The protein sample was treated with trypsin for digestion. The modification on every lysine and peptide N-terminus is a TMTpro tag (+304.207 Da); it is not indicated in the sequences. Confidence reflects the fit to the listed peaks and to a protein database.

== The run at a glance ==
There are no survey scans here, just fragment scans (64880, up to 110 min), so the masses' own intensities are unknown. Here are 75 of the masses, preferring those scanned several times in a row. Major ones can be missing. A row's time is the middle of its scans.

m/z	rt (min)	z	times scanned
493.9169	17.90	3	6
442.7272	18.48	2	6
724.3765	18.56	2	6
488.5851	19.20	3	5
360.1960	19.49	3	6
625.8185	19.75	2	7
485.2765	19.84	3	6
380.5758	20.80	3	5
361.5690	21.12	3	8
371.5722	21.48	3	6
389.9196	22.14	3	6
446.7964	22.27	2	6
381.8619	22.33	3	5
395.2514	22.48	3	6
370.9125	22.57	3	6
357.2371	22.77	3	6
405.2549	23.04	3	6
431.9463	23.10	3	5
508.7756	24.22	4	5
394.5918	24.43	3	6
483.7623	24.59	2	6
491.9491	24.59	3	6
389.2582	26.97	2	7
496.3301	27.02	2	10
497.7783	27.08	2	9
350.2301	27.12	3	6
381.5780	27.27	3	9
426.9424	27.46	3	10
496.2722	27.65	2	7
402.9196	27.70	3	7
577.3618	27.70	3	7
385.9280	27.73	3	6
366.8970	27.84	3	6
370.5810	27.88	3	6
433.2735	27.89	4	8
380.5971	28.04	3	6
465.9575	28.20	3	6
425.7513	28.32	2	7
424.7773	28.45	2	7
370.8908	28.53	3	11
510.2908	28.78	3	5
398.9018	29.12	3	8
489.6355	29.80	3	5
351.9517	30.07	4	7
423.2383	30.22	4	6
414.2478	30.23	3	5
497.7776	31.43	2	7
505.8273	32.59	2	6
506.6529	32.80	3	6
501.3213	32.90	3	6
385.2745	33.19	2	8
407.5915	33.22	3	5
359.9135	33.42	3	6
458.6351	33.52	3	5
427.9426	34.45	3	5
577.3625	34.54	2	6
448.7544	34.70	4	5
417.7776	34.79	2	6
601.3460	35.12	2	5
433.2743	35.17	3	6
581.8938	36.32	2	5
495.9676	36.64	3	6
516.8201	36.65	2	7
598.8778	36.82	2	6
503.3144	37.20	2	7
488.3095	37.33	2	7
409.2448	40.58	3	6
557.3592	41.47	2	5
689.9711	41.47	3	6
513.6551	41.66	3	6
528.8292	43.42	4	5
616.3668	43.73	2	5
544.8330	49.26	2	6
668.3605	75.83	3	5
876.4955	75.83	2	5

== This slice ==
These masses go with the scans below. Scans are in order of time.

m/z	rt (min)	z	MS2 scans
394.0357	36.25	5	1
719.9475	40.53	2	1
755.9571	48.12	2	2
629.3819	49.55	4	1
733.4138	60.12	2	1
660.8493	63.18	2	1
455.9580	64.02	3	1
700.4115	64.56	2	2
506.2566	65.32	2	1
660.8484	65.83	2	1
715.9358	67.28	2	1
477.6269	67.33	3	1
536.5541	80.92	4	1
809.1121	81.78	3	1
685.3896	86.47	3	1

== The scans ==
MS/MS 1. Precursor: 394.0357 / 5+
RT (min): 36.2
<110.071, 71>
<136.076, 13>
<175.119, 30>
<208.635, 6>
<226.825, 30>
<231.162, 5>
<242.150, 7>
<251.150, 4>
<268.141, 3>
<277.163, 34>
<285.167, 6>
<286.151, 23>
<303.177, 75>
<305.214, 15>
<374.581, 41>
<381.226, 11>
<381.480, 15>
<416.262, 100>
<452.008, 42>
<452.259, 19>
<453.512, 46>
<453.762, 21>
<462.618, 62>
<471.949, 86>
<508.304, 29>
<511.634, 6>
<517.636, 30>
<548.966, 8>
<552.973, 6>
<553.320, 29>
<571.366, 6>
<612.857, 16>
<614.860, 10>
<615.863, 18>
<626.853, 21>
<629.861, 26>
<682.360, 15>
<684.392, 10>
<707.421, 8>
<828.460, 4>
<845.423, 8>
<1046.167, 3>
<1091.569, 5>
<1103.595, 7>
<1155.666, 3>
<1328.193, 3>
Sequence: RVKEYEHLQR
Match probability: 99%
Annotation: 175.119 (y1), 303.177 (y2), 416.262 (y3), 208.635 (y3(2+)), 553.320 (y4), 277.163 (y4(2+)), 682.360 (y5), 845.423 (y6), 231.162 (b1(2+)), 374.581 (b4(3+)), 707.421 (b6(2+)), 471.949 (b6(3+)), 517.636 (b7(3+)), 285.167 (y2-18), 286.151 (y2-17), 242.150 (internal LQ), 251.150 (internal HL), 110.071 (immonium H), 136.076 (immonium Y), 305.214 (cleaved tag)

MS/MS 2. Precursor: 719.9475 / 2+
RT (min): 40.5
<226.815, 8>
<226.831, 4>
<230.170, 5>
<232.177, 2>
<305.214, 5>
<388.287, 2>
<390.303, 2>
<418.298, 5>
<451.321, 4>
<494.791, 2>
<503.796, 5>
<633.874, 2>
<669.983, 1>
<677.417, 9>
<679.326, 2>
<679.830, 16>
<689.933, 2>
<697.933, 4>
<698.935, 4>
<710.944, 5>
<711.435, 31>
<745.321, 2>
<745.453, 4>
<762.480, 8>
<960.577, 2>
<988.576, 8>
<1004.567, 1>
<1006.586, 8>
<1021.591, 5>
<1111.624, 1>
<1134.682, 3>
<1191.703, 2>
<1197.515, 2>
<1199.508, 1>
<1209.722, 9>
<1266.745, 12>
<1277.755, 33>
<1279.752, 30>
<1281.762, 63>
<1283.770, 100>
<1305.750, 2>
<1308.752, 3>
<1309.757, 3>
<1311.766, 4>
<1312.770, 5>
Sequence: LSTRPEK
Match probability: 70%
Annotation: 451.321 (y1), 677.417 (y3), 1021.591 (y6), 418.298 (b1), 762.480 (b4), 988.576 (b6), 494.791 (b6(2+)), 1004.567 (y6-17), 745.453 (b4-17), 390.303 (a1), 960.577 (a6), 710.944 (precursor-18(2+)), 711.435 (precursor-17(2+)), 305.214 (cleaved tag)

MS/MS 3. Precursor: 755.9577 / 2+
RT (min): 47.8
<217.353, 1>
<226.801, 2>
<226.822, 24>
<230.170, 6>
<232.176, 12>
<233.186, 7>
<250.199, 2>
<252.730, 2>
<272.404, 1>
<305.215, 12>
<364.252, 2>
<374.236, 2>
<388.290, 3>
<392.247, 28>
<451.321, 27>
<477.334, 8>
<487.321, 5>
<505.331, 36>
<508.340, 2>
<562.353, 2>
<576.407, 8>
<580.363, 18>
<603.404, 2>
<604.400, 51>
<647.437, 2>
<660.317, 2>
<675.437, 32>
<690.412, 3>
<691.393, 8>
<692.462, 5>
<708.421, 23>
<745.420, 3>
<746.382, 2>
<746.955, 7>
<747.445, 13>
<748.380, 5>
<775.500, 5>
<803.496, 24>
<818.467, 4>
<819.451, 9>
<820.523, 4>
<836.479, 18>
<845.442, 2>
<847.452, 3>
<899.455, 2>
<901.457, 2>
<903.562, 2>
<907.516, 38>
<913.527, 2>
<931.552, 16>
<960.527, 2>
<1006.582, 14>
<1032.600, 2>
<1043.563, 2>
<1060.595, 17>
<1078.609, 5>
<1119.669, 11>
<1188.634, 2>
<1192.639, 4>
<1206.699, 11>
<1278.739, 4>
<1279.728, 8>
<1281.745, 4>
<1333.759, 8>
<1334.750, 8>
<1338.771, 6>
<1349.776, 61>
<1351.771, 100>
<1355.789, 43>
Sequence: SLVAQQEK
Match probability: 99%
Annotation: 451.321 (y1), 580.363 (y2), 708.421 (y3), 836.479 (y4), 907.516 (y5), 1006.582 (y6), 1119.669 (y7), 392.247 (b1), 505.331 (b2), 604.400 (b3), 675.437 (b4), 803.496 (b5), 931.552 (b6), 1060.595 (b7), 562.353 (y2-18), 690.412 (y3-18), 691.393 (y3-17), 818.467 (y4-18), 819.451 (y4-17), 487.321 (b2-18), 1043.563 (b7-17), 364.252 (a1), 477.334 (a2), 576.407 (a3), 647.437 (a4), 775.500 (a5), 903.562 (a6), 1032.600 (a7), 746.955 (precursor-18(2+)), 747.445 (precursor-17(2+)), 305.215 (cleaved tag)

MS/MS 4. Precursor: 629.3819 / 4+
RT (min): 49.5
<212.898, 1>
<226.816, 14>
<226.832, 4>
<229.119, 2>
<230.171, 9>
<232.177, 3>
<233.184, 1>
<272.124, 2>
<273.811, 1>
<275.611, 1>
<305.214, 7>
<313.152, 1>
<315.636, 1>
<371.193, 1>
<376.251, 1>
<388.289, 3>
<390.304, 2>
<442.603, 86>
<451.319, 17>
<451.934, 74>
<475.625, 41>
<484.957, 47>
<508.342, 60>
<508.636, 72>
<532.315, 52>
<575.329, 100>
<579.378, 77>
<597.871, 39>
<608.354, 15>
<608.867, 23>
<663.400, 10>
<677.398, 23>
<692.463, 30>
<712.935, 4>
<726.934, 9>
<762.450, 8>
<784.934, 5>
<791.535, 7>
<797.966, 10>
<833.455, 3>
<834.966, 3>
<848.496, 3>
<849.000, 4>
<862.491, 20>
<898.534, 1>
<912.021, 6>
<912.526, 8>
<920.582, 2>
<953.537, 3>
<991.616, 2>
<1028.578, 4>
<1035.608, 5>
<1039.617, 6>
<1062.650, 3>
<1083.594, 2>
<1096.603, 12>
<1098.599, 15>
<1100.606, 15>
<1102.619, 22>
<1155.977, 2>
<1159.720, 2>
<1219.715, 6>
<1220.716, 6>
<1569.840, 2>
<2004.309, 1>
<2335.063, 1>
Sequence: KGVHEGHVAAEVIAGK
Match probability: 99%
Annotation: 451.319 (y1), 508.342 (y2), 579.378 (y3), 692.463 (y4), 791.535 (y5), 920.582 (y6), 991.616 (y7), 1062.650 (y8), 608.867 (b6(2+)), 677.398 (b7(2+)), 451.934 (b7(3+)), 726.934 (b8(2+)), 484.957 (b8(3+)), 762.450 (b9(2+)), 508.636 (b9(3+)), 797.966 (b10(2+)), 532.315 (b10(3+)), 862.491 (b11(2+)), 575.329 (b11(3+)), 912.021 (b12(2+)), 608.354 (b12(3+)), 229.119 (internal EV), 272.124 (internal AAE), 371.193 (internal VAAE), 305.214 (cleaved tag), 912.526 (b12(2+) iso1)

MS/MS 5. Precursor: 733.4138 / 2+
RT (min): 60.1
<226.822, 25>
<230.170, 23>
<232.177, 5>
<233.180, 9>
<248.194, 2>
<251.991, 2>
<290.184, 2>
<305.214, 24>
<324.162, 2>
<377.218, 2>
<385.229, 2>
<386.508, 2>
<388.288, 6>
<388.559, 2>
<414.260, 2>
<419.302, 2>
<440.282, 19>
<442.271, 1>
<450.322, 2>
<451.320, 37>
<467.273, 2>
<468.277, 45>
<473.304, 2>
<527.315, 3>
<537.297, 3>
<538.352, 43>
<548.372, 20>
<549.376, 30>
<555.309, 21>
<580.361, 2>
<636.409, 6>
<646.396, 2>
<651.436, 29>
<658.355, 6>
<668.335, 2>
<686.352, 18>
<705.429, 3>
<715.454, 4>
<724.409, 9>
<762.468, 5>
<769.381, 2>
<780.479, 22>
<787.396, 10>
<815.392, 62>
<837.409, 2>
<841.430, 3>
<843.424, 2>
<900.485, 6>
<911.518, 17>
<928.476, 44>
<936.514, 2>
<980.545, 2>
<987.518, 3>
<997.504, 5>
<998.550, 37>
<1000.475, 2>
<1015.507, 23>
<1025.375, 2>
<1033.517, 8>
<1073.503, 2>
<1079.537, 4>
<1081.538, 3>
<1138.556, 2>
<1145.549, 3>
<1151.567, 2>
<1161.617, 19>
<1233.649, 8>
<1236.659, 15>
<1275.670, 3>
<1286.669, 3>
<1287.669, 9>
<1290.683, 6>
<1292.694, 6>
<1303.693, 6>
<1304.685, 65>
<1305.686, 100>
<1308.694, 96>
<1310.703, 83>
Sequence: YSMELSK
Match probability: 99%
Annotation: 451.320 (y1), 538.352 (y2), 651.436 (y3), 780.479 (y4), 911.518 (y5), 998.550 (y6), 468.277 (b1), 555.309 (b2), 686.352 (b3), 815.392 (b4), 928.476 (b5), 1015.507 (b6), 762.468 (y4-18), 980.545 (y6-18), 537.297 (b2-18), 668.335 (b3-18), 997.504 (b6-18), 440.282 (a1), 527.315 (a2), 658.355 (a3), 787.396 (a4), 900.485 (a5), 987.518 (a6), 724.409 (precursor-18(2+)), 305.214 (cleaved tag)

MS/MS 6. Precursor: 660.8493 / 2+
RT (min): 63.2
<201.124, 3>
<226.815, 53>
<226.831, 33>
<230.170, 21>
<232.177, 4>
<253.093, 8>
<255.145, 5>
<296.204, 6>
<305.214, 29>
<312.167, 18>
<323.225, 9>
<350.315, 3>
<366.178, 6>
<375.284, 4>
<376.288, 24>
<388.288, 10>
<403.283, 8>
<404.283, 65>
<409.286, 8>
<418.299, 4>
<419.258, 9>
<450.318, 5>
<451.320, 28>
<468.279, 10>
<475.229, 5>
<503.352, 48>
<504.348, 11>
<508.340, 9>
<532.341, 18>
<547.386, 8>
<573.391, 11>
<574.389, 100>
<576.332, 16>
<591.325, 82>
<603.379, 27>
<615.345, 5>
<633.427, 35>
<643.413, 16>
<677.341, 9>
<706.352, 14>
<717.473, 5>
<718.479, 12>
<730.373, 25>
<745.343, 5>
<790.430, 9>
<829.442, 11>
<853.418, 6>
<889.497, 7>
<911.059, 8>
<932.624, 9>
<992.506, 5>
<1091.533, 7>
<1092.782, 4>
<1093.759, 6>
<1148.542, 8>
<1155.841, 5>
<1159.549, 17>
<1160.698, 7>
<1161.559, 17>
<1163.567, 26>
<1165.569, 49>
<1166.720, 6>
Sequence: YFN[+0.9840]VYGPR
Match probability: 99%
Annotation: 591.325 (y5), 706.352 (y6), 853.418 (y7), 468.279 (b1), 615.345 (b2), 730.373 (b3), 829.442 (b4), 992.506 (b5), 255.145 (y2-17), 312.167 (y3-17), 475.229 (y4-17), 305.214 (cleaved tag)

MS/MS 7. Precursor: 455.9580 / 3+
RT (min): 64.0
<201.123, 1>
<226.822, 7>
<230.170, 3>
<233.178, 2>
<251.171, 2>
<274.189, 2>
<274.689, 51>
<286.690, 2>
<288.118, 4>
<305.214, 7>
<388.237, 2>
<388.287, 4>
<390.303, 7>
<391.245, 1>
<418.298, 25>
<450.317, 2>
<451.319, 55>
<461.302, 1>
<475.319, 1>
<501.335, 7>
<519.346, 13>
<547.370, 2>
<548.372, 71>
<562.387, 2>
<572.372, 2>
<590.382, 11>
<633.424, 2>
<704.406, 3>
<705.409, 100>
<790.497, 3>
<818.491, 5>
Sequence: ITADLPK
Match probability: 99%
Annotation: 451.319 (y1), 548.372 (y2), 274.689 (y2(2+)), 418.298 (b1), 519.346 (b2), 590.382 (b3), 705.409 (b4), 818.491 (b5), 501.335 (b2-18), 572.372 (b3-18), 390.303 (a1), 562.387 (a3), 790.497 (a5), 288.118 (internal TAD), 305.214 (cleaved tag)

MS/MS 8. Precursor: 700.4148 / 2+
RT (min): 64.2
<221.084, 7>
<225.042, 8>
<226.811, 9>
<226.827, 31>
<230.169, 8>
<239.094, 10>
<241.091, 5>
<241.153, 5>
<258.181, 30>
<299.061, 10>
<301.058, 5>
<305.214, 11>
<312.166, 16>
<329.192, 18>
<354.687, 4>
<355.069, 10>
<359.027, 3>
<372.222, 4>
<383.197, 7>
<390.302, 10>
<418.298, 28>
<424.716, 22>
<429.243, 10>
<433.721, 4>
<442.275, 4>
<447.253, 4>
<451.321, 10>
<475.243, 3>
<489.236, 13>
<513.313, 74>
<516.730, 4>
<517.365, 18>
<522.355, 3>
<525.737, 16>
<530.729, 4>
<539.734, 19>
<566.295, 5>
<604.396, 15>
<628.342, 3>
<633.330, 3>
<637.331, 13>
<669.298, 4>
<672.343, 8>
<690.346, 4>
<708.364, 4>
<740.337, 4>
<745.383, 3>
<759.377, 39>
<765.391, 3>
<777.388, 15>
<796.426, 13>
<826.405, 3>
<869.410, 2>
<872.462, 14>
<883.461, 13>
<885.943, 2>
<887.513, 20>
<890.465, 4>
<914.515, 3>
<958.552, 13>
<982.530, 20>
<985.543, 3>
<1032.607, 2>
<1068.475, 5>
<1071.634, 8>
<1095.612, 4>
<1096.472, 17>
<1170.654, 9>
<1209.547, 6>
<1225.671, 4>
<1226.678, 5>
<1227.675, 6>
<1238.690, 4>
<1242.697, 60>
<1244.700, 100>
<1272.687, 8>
Sequence: LVSPADALPGR
Match probability: 99%
Annotation: 329.192 (y3), 442.275 (y4), 513.313 (y5), 628.342 (y6), 796.426 (y8), 883.461 (y9), 982.530 (y10), 418.298 (b1), 517.365 (b2), 604.396 (b3), 887.513 (b6), 958.552 (b7), 1071.634 (b8), 312.166 (y3-17), 433.721 (y9-17(2+)), 390.302 (a1), 305.214 (cleaved tag)

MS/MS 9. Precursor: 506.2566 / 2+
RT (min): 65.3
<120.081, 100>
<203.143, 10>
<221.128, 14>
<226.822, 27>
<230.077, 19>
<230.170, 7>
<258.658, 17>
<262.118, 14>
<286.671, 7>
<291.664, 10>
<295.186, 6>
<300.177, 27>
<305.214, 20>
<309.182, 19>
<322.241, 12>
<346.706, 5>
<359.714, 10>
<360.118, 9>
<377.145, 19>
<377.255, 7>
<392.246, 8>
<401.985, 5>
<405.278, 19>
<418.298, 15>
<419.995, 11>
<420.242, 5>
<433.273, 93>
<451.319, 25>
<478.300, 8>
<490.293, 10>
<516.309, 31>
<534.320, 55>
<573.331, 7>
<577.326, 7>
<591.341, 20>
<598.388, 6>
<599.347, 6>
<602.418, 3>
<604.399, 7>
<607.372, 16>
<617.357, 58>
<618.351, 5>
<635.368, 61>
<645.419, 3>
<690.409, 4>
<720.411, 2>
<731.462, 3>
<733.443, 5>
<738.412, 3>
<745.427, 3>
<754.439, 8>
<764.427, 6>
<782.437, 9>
Sequence: unidentified

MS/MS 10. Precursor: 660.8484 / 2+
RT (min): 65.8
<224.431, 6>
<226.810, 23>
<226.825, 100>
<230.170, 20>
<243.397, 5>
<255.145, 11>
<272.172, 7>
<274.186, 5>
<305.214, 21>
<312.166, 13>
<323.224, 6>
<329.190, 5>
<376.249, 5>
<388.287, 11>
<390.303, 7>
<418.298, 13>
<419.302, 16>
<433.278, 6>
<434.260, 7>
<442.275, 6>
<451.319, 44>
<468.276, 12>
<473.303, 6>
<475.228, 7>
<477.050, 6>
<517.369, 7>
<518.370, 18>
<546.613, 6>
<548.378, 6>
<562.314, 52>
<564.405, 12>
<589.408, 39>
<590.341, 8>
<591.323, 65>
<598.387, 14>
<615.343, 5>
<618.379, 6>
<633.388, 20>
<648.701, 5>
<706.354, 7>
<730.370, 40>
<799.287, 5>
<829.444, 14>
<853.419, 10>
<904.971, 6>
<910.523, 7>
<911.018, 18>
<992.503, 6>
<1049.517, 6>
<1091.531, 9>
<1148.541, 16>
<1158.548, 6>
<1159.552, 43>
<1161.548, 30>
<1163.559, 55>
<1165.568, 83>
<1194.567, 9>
Same precursor as scan 6, but 3 min later. The peaks in common include scan 6's b1, b2, b3, b4, b5, y5, y6 and y7.
Sequence: YFN[+0.9840]VYGPR
Match probability: 99%
Annotation: 272.172 (y2), 329.190 (y3), 591.323 (y5), 706.354 (y6), 853.419 (y7), 468.276 (b1), 615.343 (b2), 730.370 (b3), 829.444 (b4), 992.503 (b5), 1049.517 (b6), 255.145 (y2-17), 312.166 (y3-17), 475.228 (y4-17), 305.214 (cleaved tag)

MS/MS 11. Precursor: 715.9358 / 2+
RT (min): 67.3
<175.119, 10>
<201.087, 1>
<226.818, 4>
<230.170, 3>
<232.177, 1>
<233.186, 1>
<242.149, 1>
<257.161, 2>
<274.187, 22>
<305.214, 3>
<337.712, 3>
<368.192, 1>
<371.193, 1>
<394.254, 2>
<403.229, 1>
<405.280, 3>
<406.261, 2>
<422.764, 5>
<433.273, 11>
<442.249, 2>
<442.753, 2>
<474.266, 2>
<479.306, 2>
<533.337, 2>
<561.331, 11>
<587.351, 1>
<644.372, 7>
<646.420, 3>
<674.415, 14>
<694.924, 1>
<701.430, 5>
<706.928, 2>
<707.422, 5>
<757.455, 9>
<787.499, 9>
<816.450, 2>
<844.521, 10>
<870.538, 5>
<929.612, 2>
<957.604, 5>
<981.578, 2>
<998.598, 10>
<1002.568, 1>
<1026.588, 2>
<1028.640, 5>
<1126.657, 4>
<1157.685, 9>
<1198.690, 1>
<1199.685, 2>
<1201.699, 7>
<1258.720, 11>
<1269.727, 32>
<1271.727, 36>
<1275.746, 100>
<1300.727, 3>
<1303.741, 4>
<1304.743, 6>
Sequence: QQIIGLAEVR
Match probability: 99%
Annotation: 175.119 (y1), 274.187 (y2), 403.229 (y3), 474.266 (y4), 587.351 (y5), 644.372 (y6), 757.455 (y7), 870.538 (y8), 998.598 (y9), 433.273 (b1), 561.331 (b2), 674.415 (b3), 787.499 (b4), 844.521 (b5), 957.604 (b6), 1028.640 (b7), 1157.685 (b8), 257.161 (y2-17), 981.578 (y9-17), 405.280 (a1), 533.337 (a2), 646.420 (a3), 929.612 (a6), 706.928 (precursor-18(2+)), 707.422 (precursor-17(2+)), 242.149 (internal GLA), 371.193 (internal GLAE), 305.214 (cleaved tag)

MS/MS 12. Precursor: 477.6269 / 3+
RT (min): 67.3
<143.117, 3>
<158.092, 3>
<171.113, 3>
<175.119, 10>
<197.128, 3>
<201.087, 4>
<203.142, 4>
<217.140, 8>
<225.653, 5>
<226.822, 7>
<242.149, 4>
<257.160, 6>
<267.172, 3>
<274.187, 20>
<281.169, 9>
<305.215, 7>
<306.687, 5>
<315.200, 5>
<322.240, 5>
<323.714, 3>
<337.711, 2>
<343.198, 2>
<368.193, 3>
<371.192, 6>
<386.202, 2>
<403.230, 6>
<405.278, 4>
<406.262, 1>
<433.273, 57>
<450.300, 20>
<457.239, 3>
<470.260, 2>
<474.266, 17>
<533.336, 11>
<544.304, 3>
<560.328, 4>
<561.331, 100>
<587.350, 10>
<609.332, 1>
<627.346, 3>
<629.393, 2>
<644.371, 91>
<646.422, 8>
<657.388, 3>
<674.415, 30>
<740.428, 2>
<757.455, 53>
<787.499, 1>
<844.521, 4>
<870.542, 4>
The same neutral mass as scan 11, at another charge and at about the same time. Recurring here: that scan's y1, y2, y3, y4, y5, y6, y7 and y8.
Sequence: QQIIGLAEVR
Match probability: 99%
Annotation: 175.119 (y1), 274.187 (y2), 403.230 (y3), 474.266 (y4), 587.350 (y5), 644.371 (y6), 757.455 (y7), 870.542 (y8), 433.273 (b1), 561.331 (b2), 674.415 (b3), 787.499 (b4), 844.521 (b5), 158.092 (y1-17), 257.160 (y2-17), 386.202 (y3-17), 457.239 (y4-17), 627.346 (y6-17), 740.428 (y7-17), 544.304 (b2-17), 657.388 (b3-17), 405.278 (a1), 533.336 (a2), 646.422 (a3), 143.117 (internal IG-28), 171.113 (internal IG), 201.087 (internal AE), 242.149 (internal QI), 371.192 (internal GLAE), 305.215 (cleaved tag)

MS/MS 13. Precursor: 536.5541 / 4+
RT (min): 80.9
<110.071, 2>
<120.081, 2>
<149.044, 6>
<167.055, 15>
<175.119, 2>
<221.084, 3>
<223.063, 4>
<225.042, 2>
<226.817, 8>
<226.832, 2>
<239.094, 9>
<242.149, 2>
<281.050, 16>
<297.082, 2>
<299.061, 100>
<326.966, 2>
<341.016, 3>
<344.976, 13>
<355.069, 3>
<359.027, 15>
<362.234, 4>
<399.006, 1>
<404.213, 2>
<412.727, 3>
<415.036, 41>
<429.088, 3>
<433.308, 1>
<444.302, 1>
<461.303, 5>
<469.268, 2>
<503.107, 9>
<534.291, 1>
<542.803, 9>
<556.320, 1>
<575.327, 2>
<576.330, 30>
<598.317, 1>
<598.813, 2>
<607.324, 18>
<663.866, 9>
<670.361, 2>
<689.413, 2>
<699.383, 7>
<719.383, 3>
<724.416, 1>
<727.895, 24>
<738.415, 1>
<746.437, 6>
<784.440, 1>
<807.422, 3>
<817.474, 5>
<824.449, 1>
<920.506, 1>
Sequence: GVDIGAIEFIHNELRR
Match probability: 99%
Annotation: 175.119 (y1), 444.302 (y3), 824.449 (y6), 412.727 (y6(2+)), 469.268 (y7(2+)), 542.803 (y8(2+)), 607.324 (y9(2+)), 663.866 (y10(2+)), 699.383 (y11(2+)), 727.895 (y12(2+)), 784.440 (y13(2+)), 362.234 (b1), 461.303 (b2), 576.330 (b3), 689.413 (b4), 746.437 (b5), 817.474 (b6), 556.320 (y4-17), 670.361 (y5-17), 807.422 (y6-17), 404.213 (y6-17(2+)), 920.506 (y7-17), 534.291 (y8-17(2+)), 598.317 (y9-18(2+)), 598.813 (y9-17(2+)), 719.383 (y12-17(2+)), 433.308 (a2), 242.149 (internal IGA), 110.071 (immonium H), 120.081 (immonium F)

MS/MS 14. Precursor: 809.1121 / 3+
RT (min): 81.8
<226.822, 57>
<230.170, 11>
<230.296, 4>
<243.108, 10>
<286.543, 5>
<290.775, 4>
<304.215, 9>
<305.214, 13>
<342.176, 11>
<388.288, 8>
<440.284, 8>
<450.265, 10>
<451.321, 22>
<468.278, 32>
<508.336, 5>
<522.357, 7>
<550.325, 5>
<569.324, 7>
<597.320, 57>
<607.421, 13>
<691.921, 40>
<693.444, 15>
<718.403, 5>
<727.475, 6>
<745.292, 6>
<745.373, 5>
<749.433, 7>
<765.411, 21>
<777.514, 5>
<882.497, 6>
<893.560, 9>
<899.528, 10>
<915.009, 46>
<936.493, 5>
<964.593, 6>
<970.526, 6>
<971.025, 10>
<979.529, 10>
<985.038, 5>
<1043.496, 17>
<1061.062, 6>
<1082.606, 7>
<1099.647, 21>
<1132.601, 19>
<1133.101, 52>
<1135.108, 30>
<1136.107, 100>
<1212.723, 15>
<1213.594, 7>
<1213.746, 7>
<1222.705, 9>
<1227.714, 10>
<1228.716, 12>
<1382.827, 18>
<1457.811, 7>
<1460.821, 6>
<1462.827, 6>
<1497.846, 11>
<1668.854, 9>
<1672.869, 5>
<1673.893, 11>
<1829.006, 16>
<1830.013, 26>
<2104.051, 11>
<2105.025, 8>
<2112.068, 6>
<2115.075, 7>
Sequence: YEPAYDGLISLYEKR
Match probability: 99%
Annotation: 607.421 (y2), 304.215 (y2(2+)), 899.528 (y4), 450.265 (y4(2+)), 1099.647 (y6), 550.325 (y6(2+)), 1212.723 (y7), 1382.827 (y9), 691.921 (y9(2+)), 1497.846 (y10), 749.433 (y10(2+)), 1829.006 (y13), 915.009 (y13(2+)), 979.529 (y14(2+)), 468.278 (b1), 597.320 (b2), 765.411 (b4), 1043.496 (b6), 1213.594 (b8), 882.497 (y4-17), 1082.606 (y6-17), 970.526 (y14-18(2+)), 971.025 (y14-17(2+)), 440.284 (a1), 569.324 (a2), 305.214 (cleaved tag), 1830.013 (y13 iso1)

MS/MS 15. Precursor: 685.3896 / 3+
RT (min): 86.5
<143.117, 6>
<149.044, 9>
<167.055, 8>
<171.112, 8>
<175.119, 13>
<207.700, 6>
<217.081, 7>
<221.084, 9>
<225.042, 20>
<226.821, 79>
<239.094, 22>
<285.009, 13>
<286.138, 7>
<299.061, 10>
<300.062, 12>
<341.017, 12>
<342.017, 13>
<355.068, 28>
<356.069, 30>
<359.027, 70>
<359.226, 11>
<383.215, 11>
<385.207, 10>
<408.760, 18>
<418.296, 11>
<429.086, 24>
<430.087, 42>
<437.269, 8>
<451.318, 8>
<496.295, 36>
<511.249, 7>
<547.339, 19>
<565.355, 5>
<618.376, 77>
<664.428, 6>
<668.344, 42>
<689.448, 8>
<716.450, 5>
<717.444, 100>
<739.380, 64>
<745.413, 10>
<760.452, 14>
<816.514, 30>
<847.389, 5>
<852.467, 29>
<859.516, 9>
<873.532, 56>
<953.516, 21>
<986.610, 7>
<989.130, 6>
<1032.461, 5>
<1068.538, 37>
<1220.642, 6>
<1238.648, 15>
Sequence: LEAVVGIDTLAGDIAHR
Match probability: 99%
Annotation: 175.119 (y1), 383.215 (y3), 496.295 (y4), 668.344 (y6), 739.380 (y7), 852.467 (y8), 953.516 (y9), 1068.538 (y10), 1238.648 (y12), 418.296 (b1), 547.339 (b2), 618.376 (b3), 717.444 (b4), 816.514 (b5), 873.532 (b6), 986.610 (b7), 1220.642 (y12-18), 745.413 (y15-18(2+)), 689.448 (a4), 143.117 (internal AV-28), 171.112 (internal AV), 217.081 (internal DT), 286.138 (internal GID), 385.207 (internal VGID)

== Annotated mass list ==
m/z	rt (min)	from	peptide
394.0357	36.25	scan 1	RVKEYEHLQR
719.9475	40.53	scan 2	LSTRPEK (uncertain)
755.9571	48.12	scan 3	SLVAQQEK
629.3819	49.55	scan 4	KGVHEGHVAAEVIAGK
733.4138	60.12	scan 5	YSMELSK
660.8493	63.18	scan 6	YFN[+0.9840]VYGPR
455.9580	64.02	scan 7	ITADLPK
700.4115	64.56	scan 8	LVSPADALPGR
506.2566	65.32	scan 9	no label
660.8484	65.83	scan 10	YFN[+0.9840]VYGPR
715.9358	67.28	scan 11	QQIIGLAEVR
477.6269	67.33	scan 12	QQIIGLAEVR
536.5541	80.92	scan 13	GVDIGAIEFIHNELRR
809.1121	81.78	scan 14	YEPAYDGLISLYEKR
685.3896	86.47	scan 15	LEAVVGIDTLAGDIAHR